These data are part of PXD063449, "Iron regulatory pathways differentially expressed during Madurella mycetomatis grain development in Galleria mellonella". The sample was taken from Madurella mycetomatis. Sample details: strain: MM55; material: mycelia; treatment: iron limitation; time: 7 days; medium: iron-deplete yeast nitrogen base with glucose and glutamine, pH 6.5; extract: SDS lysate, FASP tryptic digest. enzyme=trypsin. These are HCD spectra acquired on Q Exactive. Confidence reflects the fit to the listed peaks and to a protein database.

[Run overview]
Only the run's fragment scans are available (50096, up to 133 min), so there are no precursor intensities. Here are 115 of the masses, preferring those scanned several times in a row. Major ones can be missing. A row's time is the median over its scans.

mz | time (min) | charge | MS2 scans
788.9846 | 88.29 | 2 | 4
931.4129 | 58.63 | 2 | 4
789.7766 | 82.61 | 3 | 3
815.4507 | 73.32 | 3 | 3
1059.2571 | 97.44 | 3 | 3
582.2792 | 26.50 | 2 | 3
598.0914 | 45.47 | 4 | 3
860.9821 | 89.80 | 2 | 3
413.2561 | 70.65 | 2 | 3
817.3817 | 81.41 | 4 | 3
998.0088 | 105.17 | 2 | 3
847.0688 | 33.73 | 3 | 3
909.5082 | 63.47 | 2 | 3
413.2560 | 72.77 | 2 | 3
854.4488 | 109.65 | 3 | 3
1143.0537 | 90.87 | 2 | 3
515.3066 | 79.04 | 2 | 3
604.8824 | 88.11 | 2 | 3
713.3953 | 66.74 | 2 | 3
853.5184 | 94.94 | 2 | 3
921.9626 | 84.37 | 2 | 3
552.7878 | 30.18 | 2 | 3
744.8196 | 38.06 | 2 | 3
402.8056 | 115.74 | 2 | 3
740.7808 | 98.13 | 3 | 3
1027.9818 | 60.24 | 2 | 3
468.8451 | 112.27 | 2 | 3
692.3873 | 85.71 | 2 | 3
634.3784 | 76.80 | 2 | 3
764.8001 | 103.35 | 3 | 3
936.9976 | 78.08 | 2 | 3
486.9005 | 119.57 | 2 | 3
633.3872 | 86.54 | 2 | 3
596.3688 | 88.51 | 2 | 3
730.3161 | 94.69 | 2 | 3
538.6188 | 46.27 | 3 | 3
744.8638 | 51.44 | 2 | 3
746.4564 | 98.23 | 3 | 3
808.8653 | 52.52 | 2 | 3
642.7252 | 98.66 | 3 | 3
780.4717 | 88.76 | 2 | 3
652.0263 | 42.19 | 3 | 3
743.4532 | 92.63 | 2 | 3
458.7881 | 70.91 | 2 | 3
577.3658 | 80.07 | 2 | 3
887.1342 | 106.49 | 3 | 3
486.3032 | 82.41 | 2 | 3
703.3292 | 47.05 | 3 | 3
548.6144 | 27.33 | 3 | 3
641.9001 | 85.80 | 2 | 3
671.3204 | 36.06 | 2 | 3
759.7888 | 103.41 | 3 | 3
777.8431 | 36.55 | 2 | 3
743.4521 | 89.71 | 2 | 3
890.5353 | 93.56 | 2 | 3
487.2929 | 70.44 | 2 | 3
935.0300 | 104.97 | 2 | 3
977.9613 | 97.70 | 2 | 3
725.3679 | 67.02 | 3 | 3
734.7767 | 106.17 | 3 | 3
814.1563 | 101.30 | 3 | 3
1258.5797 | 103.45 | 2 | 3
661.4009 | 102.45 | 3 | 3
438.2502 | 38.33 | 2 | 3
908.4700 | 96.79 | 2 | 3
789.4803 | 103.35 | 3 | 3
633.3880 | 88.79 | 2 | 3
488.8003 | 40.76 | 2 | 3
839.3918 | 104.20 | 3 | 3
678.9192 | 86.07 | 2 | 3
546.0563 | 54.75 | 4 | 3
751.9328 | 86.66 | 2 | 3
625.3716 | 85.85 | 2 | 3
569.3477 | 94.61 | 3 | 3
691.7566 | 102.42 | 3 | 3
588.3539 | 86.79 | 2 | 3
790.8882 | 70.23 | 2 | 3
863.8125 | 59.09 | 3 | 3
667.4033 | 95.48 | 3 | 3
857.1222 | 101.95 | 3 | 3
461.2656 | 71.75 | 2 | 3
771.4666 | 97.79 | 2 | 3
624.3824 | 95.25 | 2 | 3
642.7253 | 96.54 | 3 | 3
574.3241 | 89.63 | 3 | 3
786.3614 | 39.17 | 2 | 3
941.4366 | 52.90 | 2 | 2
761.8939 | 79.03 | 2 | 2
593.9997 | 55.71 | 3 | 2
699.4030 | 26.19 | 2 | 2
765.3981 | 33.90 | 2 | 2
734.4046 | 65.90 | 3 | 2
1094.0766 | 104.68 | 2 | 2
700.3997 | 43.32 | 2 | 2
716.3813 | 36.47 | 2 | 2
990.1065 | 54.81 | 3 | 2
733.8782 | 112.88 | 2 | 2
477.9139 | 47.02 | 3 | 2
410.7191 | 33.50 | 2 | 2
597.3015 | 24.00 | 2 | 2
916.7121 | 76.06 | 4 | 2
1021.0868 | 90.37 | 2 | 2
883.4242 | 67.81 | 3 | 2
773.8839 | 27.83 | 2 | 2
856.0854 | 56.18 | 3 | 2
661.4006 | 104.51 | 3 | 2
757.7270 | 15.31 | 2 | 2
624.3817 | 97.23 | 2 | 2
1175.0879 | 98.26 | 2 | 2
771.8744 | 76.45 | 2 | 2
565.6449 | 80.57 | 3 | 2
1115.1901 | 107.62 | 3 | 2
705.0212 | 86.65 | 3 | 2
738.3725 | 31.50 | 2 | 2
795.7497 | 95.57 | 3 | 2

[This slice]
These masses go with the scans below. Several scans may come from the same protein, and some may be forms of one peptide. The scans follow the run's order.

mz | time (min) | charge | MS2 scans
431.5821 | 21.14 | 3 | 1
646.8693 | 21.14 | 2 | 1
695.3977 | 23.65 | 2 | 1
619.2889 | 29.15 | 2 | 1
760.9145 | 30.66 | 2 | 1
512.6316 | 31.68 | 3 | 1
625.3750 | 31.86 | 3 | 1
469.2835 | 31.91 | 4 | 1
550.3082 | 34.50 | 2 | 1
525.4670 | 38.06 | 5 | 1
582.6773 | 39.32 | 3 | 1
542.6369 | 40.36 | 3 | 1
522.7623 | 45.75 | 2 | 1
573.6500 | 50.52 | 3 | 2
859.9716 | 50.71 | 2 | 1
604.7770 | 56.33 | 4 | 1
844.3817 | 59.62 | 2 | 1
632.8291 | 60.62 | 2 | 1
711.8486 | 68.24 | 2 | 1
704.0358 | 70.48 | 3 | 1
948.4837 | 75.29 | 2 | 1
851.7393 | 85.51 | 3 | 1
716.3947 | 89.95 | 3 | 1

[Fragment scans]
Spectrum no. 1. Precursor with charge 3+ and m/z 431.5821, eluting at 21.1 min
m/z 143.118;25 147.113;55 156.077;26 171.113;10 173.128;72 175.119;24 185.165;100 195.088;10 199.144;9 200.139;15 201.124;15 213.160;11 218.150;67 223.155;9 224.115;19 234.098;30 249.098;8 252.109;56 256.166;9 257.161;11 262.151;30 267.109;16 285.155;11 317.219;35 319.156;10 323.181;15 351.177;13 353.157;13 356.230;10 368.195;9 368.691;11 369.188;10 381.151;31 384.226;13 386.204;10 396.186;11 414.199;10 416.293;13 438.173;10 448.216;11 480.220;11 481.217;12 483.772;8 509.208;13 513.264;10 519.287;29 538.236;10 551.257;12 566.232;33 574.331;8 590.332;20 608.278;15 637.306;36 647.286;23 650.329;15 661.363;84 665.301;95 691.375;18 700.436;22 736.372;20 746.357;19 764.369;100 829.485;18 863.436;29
Call: LVGGHEGAGVVVAK (secure)
Marked peaks: 147.11: y1; 185.17: a2; 200.14: y2-H2O; 201.12: y2-NH3; 213.16: b2; 218.15: y2; 252.11: GGH internal; 256.17: GVV internal; 285.16: GAGV internal; 317.22: y3; 351.18: VGGH internal; 381.15: GGHE internal; 483.77: y10^2; 590.33: y13^2; 650.33: b7; 700.44: y8; 829.49: y9

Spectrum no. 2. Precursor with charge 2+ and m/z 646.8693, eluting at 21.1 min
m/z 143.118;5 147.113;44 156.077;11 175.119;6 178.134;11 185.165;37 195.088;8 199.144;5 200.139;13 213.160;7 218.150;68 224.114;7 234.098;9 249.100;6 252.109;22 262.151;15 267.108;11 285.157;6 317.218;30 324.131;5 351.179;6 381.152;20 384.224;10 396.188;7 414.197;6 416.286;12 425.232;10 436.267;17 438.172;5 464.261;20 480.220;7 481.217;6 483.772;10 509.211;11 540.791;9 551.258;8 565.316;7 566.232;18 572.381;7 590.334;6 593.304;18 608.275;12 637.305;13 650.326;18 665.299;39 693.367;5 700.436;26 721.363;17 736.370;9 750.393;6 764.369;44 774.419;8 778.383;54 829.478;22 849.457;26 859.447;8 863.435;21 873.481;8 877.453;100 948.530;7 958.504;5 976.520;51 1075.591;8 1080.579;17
Same neutral mass as scan 1, at another charge and at about the same time. The peaks in common include that scan's b2, b7, y1, y2, y3, y8, y9 and y10^2.
Call: LVGGHEGAGVVVAK (secure)
Marked peaks: 147.11: y1; 185.17: a2; 195.09: GH internal; 199.14: VV internal; 200.14: y2-H2O; 213.16: b2; 218.15: y2; 249.10: HE-H2O internal; 252.11: GGH internal; 267.11: HE internal; 285.16: GAGV internal; 317.22: y3; 324.13: GHE internal; 351.18: VGGH internal; 381.15: GGHE internal; 416.29: y4; 436.27: a5; 464.26: b5; 483.77: y10^2; 540.79: y12^2; 572.38: y6; 593.30: b6; 650.33: b7; 693.37: a8; 700.44: y8; 721.36: b8; 750.39: a9; 778.38: b9; 829.48: y9; 849.46: a10; 859.45: b10-H2O; 877.45: b10; 948.53: y10-H2O; 958.50: b11-H2O; 976.52: b11; 1075.59: b12; 1080.58: y12

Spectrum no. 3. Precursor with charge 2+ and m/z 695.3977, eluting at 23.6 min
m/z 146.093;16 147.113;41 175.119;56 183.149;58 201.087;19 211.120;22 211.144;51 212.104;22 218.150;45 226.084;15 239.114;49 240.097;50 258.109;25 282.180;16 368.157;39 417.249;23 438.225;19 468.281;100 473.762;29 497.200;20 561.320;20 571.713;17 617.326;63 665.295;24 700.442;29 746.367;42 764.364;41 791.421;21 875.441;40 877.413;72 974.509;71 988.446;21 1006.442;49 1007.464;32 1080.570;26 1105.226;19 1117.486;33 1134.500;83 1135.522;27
Against scan 1, the neutral mass is about 97.06 Da heavier. The peaks in common include scan 1's y1, y2 and y8.
Call: PLVGGHEGAGVVVAK (secure)
Marked peaks: 147.11: y1; 183.15: a2; 211.14: b2; 218.15: y2; 240.10: EGA-H2O internal; 258.11: EGA internal; 438.23: b10^2; 561.32: b6; 700.44: y8; 875.44: b10; 974.51: b11; 1080.57: y12

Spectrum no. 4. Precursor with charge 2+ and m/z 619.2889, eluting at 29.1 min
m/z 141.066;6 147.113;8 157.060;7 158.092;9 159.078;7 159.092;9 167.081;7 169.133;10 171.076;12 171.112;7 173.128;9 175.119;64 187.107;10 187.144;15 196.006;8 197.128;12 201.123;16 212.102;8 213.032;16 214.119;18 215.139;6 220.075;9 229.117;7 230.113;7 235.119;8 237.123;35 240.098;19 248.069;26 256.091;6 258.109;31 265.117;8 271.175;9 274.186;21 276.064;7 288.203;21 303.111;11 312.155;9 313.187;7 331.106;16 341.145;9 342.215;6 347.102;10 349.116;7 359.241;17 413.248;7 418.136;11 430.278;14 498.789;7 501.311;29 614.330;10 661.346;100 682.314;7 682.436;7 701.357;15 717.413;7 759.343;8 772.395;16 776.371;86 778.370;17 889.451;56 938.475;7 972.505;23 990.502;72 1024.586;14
Call: SC[Carbamidomethyl]TLDC[Carbamidomethyl]AAALR (secure)
Marked peaks: 158.09: y1-NH3; 175.12: y1; 187.14: TL-CO internal; 197.13: TL-H2O internal; 201.12: LD-CO internal; 214.12: AAA internal; 215.14: TL internal; 220.08: a2; 229.12: LD internal; 248.07: b2; 271.18: y2-NH3; 276.06: DC[Carbamidomethyl] internal; 288.20: y2; 303.11: C[Carbamidomethyl]AA internal; 331.11: b3-H2O; 342.22: y3-NH3; 347.10: DC[Carbamidomethyl]A internal; 349.12: b3; 359.24: y3; 413.25: y4-NH3; 418.14: DC[Carbamidomethyl]AA internal; 430.28: y4; 501.31: y5; 661.35: y6; 759.34: y7-NH3; 776.37: y7; 889.45: y8; 972.51: y9-H2O; 990.50: y9

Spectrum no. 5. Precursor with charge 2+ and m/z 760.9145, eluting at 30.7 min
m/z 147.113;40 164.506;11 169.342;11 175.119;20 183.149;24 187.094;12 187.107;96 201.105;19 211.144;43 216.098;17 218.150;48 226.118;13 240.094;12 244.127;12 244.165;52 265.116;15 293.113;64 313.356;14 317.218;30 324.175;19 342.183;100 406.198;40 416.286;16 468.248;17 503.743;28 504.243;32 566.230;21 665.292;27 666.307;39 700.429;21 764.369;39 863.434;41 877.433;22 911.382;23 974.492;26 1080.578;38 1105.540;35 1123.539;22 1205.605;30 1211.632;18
Compared with scan 3, the neutral mass is about 131.03 Da heavier. Recurring here: scan 3's y1, y2, y8 and y12. Shifted by that mass, divided by the ion's charge: scan 3's b2 to 342.18 (b3 here), b10^2 to 503.74 (b11^2 here), b11 to 1105.54 (b12 here).
Call: MPLVGGHEGAGVVVAK (secure)
Marked peaks: 147.11: y1; 201.11: a2; 218.15: y2; 317.22: y3; 324.18: b3-H2O; 342.18: b3; 416.29: y4; 503.74: b11^2; 504.24: b11^2 isotope; 700.43: y8; 1080.58: y12; 1105.54: b12

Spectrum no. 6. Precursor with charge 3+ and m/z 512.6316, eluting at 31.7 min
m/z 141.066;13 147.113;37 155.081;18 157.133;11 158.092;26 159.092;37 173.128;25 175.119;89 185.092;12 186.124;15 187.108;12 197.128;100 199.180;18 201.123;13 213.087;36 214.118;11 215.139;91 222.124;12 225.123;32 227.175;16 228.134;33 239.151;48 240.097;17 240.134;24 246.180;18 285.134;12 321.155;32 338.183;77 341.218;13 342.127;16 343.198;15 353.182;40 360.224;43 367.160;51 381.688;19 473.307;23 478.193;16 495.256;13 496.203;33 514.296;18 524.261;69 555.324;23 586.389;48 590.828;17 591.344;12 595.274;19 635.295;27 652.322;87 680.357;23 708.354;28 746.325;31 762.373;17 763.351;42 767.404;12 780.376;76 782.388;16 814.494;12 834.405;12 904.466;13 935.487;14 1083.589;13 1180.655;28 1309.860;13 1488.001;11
Call: VQKPGPDEVLINVK (secure)
Marked peaks: 147.11: y1; 228.13: b2; 246.18: y2; 343.20: y3-NH3; 353.18: b7-NH3^2; 360.22: y3; 473.31: y4; 586.39: y5; 590.83: y11^2; 814.49: y7; 834.41: b8-NH3; 1083.59: y10; 1180.66: y11

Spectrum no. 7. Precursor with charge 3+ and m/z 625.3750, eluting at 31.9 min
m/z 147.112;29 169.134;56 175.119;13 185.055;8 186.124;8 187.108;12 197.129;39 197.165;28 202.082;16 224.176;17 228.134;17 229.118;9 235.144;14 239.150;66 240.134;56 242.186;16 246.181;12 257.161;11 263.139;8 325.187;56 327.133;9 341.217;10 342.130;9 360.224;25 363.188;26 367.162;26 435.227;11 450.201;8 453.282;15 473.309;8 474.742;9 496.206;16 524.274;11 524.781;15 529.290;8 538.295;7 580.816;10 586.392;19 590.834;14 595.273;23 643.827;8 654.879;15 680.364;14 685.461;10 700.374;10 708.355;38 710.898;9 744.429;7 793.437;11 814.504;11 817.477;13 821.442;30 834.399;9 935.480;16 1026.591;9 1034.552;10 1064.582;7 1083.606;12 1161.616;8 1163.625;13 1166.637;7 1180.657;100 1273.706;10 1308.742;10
Against scan 6, this peptide measures about 338.23 Da heavier. Shared peaks include scan 6's y2, y3, y4, y5, y7, y10, y11 and y11^2.
Call: KIPVQKPGPDEVLINVK (secure)
Marked peaks: 147.11: y1; 224.18: b2-H2O; 242.19: b2; 246.18: y2; 325.19: PVQ internal; 341.22: LIN internal; 342.13: PDE internal; 360.22: y3; 367.16: PGPD internal; 453.28: PVQK internal; 473.31: y4; 496.21: PGPDE internal; 586.39: y5; 590.83: y11^2; 595.27: PGPDEV internal; 654.88: y12^2; 685.46: y6; 814.50: y7; 1026.59: y9; 1083.61: y10; 1163.63: y11-NH3; 1180.66: y11; 1308.74: y12

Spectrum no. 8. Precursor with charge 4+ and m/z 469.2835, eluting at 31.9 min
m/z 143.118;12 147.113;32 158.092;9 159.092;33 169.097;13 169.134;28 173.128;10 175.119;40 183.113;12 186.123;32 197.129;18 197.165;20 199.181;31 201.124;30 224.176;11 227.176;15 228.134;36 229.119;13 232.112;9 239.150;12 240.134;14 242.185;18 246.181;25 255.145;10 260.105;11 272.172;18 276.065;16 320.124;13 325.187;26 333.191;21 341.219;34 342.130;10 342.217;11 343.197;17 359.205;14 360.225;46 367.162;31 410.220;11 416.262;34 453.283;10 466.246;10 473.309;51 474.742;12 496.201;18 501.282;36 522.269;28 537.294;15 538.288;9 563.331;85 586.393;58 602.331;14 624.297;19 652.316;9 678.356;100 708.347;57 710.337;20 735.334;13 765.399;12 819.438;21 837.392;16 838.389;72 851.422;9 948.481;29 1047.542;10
The same neutral mass as scan 7, at another charge and at about the same time. Shared peaks include scan 7's b2, y1, y2, y3, y4 and y5.
Call: KIPVQKPGPDEVLINVK (probable)
Marked peaks: 147.11: y1; 224.18: b2-H2O; 242.19: b2; 246.18: y2; 343.20: y3-NH3; 360.23: y3; 416.26: b8-NH3^2; 473.31: y4; 586.39: y5

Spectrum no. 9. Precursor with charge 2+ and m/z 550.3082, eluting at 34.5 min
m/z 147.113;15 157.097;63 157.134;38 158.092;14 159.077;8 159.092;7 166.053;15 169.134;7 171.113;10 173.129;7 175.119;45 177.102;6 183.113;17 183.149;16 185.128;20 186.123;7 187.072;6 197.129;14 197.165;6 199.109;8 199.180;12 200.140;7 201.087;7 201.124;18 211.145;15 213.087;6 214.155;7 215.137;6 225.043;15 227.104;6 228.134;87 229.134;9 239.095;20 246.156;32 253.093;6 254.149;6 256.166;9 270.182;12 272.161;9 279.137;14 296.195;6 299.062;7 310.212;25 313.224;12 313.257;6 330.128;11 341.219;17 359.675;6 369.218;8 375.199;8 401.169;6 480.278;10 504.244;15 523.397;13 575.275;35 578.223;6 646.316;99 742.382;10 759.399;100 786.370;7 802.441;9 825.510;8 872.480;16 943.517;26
Call: GVAILAAEEAR (secure)
Marked peaks: 157.10: b2; 157.13: AI-CO internal; 158.09: y1-NH3; 171.11: VA internal; 175.12: y1; 185.13: AI internal; 200.14: a3; 201.09: AE internal; 228.13: b3; 229.13: y2-NH3; 246.16: y2; 256.17: LAA internal; 279.14: y5-H2O^2; 313.22: a4; 330.13: AEE internal; 341.22: b4; 375.20: y3; 401.17: AAEE internal; 504.24: y4; 575.28: y5; 646.32: y6; 742.38: y7-NH3; 759.40: y7; 872.48: y8; 943.52: y9

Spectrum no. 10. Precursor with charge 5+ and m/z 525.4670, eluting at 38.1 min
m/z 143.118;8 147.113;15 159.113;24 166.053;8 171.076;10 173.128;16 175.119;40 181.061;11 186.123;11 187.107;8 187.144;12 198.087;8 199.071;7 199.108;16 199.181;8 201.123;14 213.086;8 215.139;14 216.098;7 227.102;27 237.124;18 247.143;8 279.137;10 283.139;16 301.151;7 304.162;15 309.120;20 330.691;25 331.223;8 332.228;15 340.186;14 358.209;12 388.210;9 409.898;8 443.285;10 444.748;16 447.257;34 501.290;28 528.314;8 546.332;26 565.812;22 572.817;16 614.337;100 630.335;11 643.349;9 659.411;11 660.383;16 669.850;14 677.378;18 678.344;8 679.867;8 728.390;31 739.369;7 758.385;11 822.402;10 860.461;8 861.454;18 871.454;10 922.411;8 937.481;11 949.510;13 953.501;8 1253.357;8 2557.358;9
Call: unidentified

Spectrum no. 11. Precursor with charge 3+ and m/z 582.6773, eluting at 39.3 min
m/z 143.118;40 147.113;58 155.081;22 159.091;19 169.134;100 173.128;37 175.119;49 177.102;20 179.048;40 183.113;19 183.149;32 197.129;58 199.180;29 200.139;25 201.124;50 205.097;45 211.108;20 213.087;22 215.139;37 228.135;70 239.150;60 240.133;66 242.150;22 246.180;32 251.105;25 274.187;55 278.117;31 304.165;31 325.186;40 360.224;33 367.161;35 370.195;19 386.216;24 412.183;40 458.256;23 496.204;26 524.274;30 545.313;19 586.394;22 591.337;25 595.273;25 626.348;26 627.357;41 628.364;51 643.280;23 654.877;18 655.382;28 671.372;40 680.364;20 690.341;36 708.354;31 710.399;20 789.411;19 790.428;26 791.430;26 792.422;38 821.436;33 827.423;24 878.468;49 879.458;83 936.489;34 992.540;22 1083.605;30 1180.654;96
Against scan 7, the neutral mass is about 128.09 Da lighter. Recurring here: scan 7's y1, y2, y3, y5, y10, y11 and y12^2.
Call: IPVQKPGPDEVLINVK (probable)
Marked peaks: 147.11: y1; 183.15: a2; 246.18: y2; 360.22: y3; 458.26: b9-NH3^2; 586.39: y5; 628.36: b12-H2O^2; 654.88: y12^2; 655.38: y12^2 isotope; 710.40: y13-NH3^2; 1083.61: y10; 1180.65: y11

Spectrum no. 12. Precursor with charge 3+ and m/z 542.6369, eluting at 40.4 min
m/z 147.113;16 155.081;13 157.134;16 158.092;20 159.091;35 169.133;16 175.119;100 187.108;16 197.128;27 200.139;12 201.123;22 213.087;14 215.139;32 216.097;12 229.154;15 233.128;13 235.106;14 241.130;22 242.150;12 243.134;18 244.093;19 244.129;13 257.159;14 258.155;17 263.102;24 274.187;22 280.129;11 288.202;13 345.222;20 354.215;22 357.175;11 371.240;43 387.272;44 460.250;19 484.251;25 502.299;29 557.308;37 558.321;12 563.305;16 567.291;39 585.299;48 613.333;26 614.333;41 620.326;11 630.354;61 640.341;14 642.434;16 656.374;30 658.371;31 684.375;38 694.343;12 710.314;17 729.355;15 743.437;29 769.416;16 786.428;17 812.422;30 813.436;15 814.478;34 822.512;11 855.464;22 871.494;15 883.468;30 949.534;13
Call: TRPETVQALQDIVR (secure)
Marked peaks: 158.09: y1-NH3; 175.12: y1; 201.12: TV internal; 216.10: QD-CO internal; 241.13: b2-NH3; 242.15: LQ internal; 244.09: QD internal; 257.16: y2-NH3; 258.16: b2; 274.19: y2; 357.18: LQD internal; 387.27: y3; 484.25: b4; 502.30: y4; 557.31: a5; 567.29: b5-H2O; 585.30: b5; 613.33: y5-NH3; 620.33: b11^2; 630.35: y5; 656.37: a6; 684.38: b6; 743.44: y6; 812.42: b7; 814.48: y7; 855.46: a8; 883.47: b8

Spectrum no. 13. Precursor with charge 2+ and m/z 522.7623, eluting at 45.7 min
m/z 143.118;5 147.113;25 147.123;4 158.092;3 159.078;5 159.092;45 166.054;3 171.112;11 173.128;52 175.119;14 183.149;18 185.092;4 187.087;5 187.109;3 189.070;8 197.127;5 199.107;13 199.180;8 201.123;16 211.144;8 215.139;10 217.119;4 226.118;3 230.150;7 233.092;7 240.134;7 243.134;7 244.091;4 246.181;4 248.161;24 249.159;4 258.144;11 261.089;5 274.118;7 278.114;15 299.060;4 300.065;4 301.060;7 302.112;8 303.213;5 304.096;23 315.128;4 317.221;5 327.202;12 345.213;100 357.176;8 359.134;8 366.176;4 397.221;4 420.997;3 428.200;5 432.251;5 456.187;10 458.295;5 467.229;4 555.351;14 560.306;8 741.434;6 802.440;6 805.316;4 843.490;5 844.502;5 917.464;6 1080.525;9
Call: MGDWPIPTK (secure)
Marked peaks: 147.11: y1; 159.09: immonium W; 171.11: PT-CO internal; 183.15: PI-CO internal; 189.07: b2; 199.11: PT internal; 211.14: PI internal; 230.15: y2-H2O; 248.16: y2; 274.12: DW-CO internal; 302.11: DW internal; 304.10: b3; 327.20: y3-H2O; 345.21: y3; 359.13: GDW internal; 397.22: WPI internal; 456.19: GDWP internal; 458.30: y4; 555.35: y5; 741.43: y6

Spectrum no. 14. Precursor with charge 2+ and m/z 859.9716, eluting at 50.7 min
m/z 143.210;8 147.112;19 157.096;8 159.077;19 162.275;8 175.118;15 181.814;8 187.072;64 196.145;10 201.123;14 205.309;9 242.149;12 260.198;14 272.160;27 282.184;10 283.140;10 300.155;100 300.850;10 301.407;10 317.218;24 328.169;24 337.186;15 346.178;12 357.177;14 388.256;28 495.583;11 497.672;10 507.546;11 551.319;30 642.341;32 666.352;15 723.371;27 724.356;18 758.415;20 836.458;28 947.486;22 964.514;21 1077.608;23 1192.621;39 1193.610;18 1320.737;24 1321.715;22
Call: GELVKDIQLGDYAGIK (secure)
Marked peaks: 147.11: y1; 159.08: a2; 187.07: b2; 242.15: IQ internal; 260.20: y2; 272.16: a3; 300.16: b3; 317.22: y3; 357.18: DIQ internal; 388.26: y4; 551.32: y5; 642.34: b6; 666.35: y6; 723.37: y7; 758.42: y14-NH3^2; 836.46: y8; 947.49: y9-NH3; 964.51: y9; 1077.61: y10; 1192.62: y11; 1320.74: y12

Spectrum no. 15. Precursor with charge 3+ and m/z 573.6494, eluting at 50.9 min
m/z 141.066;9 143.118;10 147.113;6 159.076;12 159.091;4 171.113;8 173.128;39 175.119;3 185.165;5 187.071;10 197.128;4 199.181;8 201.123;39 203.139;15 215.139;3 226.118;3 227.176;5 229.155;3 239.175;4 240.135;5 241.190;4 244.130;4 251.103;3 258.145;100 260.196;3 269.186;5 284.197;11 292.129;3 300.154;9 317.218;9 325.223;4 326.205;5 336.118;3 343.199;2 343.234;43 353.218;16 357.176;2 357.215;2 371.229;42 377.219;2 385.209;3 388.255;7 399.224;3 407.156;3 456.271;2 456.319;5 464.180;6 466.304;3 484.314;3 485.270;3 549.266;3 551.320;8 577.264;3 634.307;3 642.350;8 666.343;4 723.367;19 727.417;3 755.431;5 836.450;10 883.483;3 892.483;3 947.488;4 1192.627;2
The same neutral mass as scan 14, in a different charge state and at about the same time. The peaks in common include scan 14's y2, y3, y4, y5, y6, y7, y8 and y11.
Call: GELVKDIQLGDYAGIK (secure)
Marked peaks: 147.11: y1; 159.08: a2; 187.07: b2; 260.20: y2; 292.13: YAG internal; 300.15: b3; 317.22: y3; 336.12: GDY internal; 343.20: VKD internal; 357.18: DIQ internal; 357.22: KDI internal; 371.23: y4-NH3; 388.26: y4; 399.22: b4; 407.16: GDYA internal; 485.27: KDIQ internal; 551.32: y5; 642.35: b6; 666.34: y6; 723.37: y7; 755.43: b7; 836.45: y8; 883.48: b8; 947.49: y9-NH3; 1192.63: y11

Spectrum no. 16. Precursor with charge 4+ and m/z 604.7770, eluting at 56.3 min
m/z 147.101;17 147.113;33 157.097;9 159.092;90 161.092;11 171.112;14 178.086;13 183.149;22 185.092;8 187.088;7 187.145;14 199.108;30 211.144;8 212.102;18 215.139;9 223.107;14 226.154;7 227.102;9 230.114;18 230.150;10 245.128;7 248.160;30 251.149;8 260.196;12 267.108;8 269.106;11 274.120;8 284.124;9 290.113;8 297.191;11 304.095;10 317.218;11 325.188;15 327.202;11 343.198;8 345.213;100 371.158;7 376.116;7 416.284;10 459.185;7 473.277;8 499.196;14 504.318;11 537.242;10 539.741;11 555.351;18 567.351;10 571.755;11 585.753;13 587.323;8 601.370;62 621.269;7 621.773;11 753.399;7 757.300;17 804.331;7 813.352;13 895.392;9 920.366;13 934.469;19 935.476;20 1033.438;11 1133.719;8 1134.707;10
Compared with scan 13, the neutral mass is about 1371.57 Da heavier. Shared peaks include scan 13's y1, y2, y3 and y5.
Call: YSGVC[Carbamidomethyl]HTDLHAMMGDWPIPTK (probable)
Marked peaks: 147.11: y1; 159.09: immonium W; 223.11: a2; 230.15: y2-H2O; 248.16: y2; 290.11: b3-H2O; 304.10: MGD internal; 327.20: y3-H2O; 345.21: y3; 555.35: y5; 585.75: b10^2; 621.27: b11^2; 621.77: b11^2 isotope; 1033.44: b9

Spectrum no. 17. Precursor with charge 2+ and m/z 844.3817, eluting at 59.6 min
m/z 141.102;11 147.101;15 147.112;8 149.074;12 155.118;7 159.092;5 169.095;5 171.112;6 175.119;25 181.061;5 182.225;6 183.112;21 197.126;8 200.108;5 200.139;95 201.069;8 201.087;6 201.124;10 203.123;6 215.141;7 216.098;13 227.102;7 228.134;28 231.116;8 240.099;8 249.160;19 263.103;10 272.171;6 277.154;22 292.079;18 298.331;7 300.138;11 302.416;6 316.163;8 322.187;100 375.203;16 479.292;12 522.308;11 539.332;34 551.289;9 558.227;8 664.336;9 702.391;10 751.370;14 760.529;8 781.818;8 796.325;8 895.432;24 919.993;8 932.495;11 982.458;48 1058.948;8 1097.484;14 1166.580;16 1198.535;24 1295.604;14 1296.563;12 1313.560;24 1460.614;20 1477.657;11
Call: NLFDTDSGSSNLDFR (secure)
Marked peaks: 175.12: y1; 200.14: a2; 228.13: b2; 263.10: FD internal; 322.19: y2; 375.20: b3; 664.34: y5; 751.37: y6; 895.43: y8; 982.46: y9; 1097.48: y10; 1198.54: y11; 1313.56: y12

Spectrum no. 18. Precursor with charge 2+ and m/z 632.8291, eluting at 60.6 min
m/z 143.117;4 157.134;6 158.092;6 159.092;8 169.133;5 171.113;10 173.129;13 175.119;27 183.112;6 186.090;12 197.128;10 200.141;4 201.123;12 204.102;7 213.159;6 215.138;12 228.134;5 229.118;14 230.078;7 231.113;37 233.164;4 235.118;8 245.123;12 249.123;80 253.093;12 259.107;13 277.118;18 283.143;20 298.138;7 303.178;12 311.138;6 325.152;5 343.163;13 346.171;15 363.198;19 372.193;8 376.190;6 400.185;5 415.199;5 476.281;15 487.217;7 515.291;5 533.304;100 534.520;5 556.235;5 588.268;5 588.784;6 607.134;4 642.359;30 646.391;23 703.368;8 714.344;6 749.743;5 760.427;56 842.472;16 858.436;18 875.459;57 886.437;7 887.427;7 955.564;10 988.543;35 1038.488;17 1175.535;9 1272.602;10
Call: EFLDNLGLTSR (secure)
Marked peaks: 143.12: LG-CO internal; 158.09: y1-NH3; 171.11: LG internal; 175.12: y1; 197.13: LT-H2O internal; 201.12: LD-CO internal; 215.14: LT internal; 228.13: NL internal; 229.12: LD internal; 230.08: DN internal; 245.12: y2-NH3; 249.12: a2; 259.11: b2-H2O; 277.12: b2; 343.16: LDN internal; 346.17: y3-NH3; 363.20: y3; 372.19: b3-H2O; 400.19: DNLG internal; 476.28: y4; 487.22: b4-H2O; 515.29: y5-H2O; 533.30: y5; 646.39: y6; 714.34: b6-H2O; 760.43: y7; 858.44: y8-NH3; 875.46: y8; 988.54: y9
Looks chimeric with: IAFAHDFITELPHGYDTEIGQR (4+, m/z 633.31): 303.18: y2; 703.37: y6; 1038.49: y9; 1175.54: y10; 1272.60: y11

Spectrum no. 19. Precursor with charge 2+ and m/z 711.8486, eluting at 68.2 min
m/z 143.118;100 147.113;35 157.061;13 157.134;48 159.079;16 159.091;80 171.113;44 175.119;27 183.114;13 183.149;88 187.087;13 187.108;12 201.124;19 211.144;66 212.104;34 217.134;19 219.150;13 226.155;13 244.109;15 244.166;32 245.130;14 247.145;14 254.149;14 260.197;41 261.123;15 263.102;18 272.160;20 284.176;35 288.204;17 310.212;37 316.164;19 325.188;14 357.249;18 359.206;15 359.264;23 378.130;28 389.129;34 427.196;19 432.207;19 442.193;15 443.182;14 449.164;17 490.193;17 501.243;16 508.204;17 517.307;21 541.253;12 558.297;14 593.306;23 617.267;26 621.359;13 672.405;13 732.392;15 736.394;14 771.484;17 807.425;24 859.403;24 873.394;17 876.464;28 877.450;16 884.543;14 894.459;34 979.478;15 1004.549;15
Call: GIDGWSADDFVIK (secure)
Marked peaks: 143.12: a2; 147.11: y1; 159.09: immonium W; 171.11: b2; 260.20: y2; 359.26: y3; 378.13: DDF internal; 389.13: SADD internal; 449.16: ADDF internal; 621.36: y5; 736.39: y6; 807.43: y7; 894.46: y8

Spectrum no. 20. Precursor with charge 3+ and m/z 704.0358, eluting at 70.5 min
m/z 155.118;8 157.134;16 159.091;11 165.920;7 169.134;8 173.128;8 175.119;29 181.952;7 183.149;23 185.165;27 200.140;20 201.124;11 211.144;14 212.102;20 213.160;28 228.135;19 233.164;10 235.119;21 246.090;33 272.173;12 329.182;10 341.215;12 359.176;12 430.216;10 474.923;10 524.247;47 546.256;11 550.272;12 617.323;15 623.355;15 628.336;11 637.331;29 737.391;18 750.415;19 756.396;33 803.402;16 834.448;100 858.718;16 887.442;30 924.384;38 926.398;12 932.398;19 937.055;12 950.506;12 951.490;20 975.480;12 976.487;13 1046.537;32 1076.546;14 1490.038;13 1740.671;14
Call: DSLHAIINSLPDPNYATLR (secure)
Marked peaks: 175.12: y1; 524.25: b5; 623.36: y5; 637.33: b6; 737.39: y6; 750.42: b7; 834.45: y7; 951.49: b9; 1046.54: y9

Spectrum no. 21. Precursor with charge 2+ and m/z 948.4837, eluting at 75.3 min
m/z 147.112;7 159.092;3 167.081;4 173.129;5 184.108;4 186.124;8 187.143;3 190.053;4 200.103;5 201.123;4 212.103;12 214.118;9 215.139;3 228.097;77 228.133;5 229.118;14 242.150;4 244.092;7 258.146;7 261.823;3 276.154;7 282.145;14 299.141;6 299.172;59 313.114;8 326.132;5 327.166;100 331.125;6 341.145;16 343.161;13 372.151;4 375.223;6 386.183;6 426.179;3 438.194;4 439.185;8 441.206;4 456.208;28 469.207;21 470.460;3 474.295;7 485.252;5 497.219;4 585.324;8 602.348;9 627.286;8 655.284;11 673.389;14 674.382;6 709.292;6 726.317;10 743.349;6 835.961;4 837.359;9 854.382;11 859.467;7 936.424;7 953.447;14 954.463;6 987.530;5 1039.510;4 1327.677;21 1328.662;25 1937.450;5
Call: [Acetyl]-ANVEIPNEQWAQVVEK (probable)
Marked peaks: 147.11: y1; 159.09: immonium W; 184.11: PN-CO internal; 186.12: NV-CO internal; 200.10: a2; 201.12: VE-CO internal; 212.10: PN internal; 214.12: NV internal; 228.10: b2; 228.13: QV internal; 229.12: VE internal; 244.09: NE internal; 258.15: y2-H2O; 276.15: y2; 299.17: a3; 327.17: b3; 341.15: PNE internal; 343.16: NVE internal; 372.15: NEQ internal; 375.22: y3; 386.18: QWA internal; 438.19: b4-H2O; 439.19: b4-NH3; 456.21: b4; 469.21: PNEQ internal; 474.30: y4; 485.25: WAQV internal; 585.32: y5-NH3; 602.35: y5; 655.28: PNEQW internal; 673.39: y6; 726.32: PNEQWA internal; 859.47: y7; 987.53: y8; 1327.68: y11

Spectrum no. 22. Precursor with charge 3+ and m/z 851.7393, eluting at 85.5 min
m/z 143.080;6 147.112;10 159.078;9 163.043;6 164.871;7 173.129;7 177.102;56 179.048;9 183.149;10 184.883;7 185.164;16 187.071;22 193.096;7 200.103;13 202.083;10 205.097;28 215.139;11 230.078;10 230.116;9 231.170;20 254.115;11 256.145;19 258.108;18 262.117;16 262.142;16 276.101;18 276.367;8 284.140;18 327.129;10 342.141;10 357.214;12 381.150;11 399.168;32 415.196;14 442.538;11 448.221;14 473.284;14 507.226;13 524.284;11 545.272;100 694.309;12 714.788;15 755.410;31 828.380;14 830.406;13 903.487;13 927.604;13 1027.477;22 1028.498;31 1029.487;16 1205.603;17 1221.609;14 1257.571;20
Call: GFGEAETLDQHFGYVFPLPWDK (probable)
Marked peaks: 147.11: y1; 177.10: a2; 205.10: b2; 258.11: GEA internal; 262.12: b3; 262.14: y2; 381.15: DQH internal; 399.17: PWD internal; 448.22: y3; 545.27: y4; 755.41: y6; 1221.61: y10

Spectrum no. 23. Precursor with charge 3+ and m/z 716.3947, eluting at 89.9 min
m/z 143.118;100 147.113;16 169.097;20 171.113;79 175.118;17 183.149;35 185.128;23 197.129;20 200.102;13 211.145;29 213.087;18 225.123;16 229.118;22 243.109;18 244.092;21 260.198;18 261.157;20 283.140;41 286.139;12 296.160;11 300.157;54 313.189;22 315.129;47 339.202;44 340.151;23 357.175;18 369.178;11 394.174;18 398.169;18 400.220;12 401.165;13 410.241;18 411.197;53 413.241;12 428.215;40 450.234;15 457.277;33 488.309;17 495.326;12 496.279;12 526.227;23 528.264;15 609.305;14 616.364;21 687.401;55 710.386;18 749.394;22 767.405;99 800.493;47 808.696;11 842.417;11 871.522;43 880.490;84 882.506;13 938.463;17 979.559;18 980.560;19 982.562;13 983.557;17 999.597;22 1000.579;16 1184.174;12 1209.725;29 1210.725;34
Call: GLELDPANQPLQALAQDIIK (secure)
Marked peaks: 143.12: a2; 147.11: y1; 171.11: b2; 260.20: y2; 283.14: PAN internal; 300.16: b3; 313.19: LQA internal; 315.13: AQD internal; 339.20: QPL internal; 357.18: QDI internal; 398.17: DPAN internal; 410.24: PLQA internal; 411.20: PANQ internal; 413.24: b4; 428.22: LAQD internal; 488.31: y4; 528.26: b5; 616.36: y5; 687.40: y6; 710.39: p-H2O^3; 800.49: y7; 871.52: y8; 938.46: b9; 982.56: y9-NH3; 999.60: y9; 1209.73: y11; 1210.73: y11 isotope

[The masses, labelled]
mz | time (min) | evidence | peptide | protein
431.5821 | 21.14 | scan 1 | LVGGHEGAGVVVAK | alcohol dehydrogenase (A0A175WGF1)
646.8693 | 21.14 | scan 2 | LVGGHEGAGVVVAK | alcohol dehydrogenase (A0A175WGF1)
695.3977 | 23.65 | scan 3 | PLVGGHEGAGVVVAK | alcohol dehydrogenase (A0A175WGF1)
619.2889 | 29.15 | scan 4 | SC[Carbamidomethyl]TLDC[Carbamidomethyl]AAALR | Tetratricopeptide repeat protein 4 (A0A175VTE7)
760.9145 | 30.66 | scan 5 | MPLVGGHEGAGVVVAK | alcohol dehydrogenase (A0A175WGF1)
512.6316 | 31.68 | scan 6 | VQKPGPDEVLINVK | alcohol dehydrogenase (A0A175WGF1)
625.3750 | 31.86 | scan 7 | KIPVQKPGPDEVLINVK | alcohol dehydrogenase (A0A175WGF1)
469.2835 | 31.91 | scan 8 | KIPVQKPGPDEVLINVK | alcohol dehydrogenase (A0A175WGF1)
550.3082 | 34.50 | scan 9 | GVAILAAEEAR | Tetratricopeptide repeat protein 4 (A0A175VTE7)
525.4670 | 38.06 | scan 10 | not assigned | -
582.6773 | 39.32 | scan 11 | IPVQKPGPDEVLINVK | alcohol dehydrogenase (A0A175WGF1)
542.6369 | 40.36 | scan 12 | TRPETVQALQDIVR | RHO GTPase-activating protein RGD1 (A0A175VXV8)
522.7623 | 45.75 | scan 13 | MGDWPIPTK | alcohol dehydrogenase (A0A175WGF1)
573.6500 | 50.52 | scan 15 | GELVKDIQLGDYAGIK | alcohol dehydrogenase (A0A175WGF1)
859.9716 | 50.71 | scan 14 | GELVKDIQLGDYAGIK | alcohol dehydrogenase (A0A175WGF1)
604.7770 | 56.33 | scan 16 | YSGVC[Carbamidomethyl]HTDLHAMMGDWPIPTK | alcohol dehydrogenase (A0A175WGF1)
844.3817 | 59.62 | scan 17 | NLFDTDSGSSNLDFR | RHO GTPase-activating protein RGD1 (A0A175VXV8)
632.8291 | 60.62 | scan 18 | EFLDNLGLTSR | Thymidylate synthase (A0A175W044)
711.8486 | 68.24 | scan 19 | GIDGWSADDFVIK | Thymidylate synthase (A0A175W044)
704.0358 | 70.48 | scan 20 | DSLHAIINSLPDPNYATLR | RHO GTPase-activating protein RGD1 (A0A175VXV8)
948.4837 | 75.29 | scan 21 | [Acetyl]-ANVEIPNEQWAQVVEK | alcohol dehydrogenase (A0A175WGF1)
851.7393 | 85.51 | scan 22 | GFGEAETLDQHFGYVFPLPWDK | Tetratricopeptide repeat protein 4 (A0A175VTE7)
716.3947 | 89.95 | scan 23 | GLELDPANQPLQALAQDIIK | Tetratricopeptide repeat protein 4 (A0A175VTE7)

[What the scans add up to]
- Scans 1, 2, 3, 5, 6, 7, 8, 11, 13, 14, 15, 16 and 21: 10 peptides of alcohol dehydrogenase (MMYC01_200737, A0A175WGF1). These scans cover residues 2-17 and 26-95 of its 353 residues.
- Scans 4, 9, 22 and 23: 4 peptides of Tetratricopeptide repeat protein 4 (MMYC01_208700, A0A175VTE7). These scans cover residues 115-125, 210-220, 252-271 and 354-375 of its 447 residues.
- Scans 12, 17 and 20: 3 peptides of RHO GTPase-activating protein RGD1 (MMYC01_207302, A0A175VXV8). These scans cover residues 243-256, 576-590 and 640-658 of its 723 residues.
- Scans 18 and 19: 2 peptides of Thymidylate synthase (MMYC01_207157, A0A175W044). These scans cover residues 116-126 and 326-338 of its 352 residues.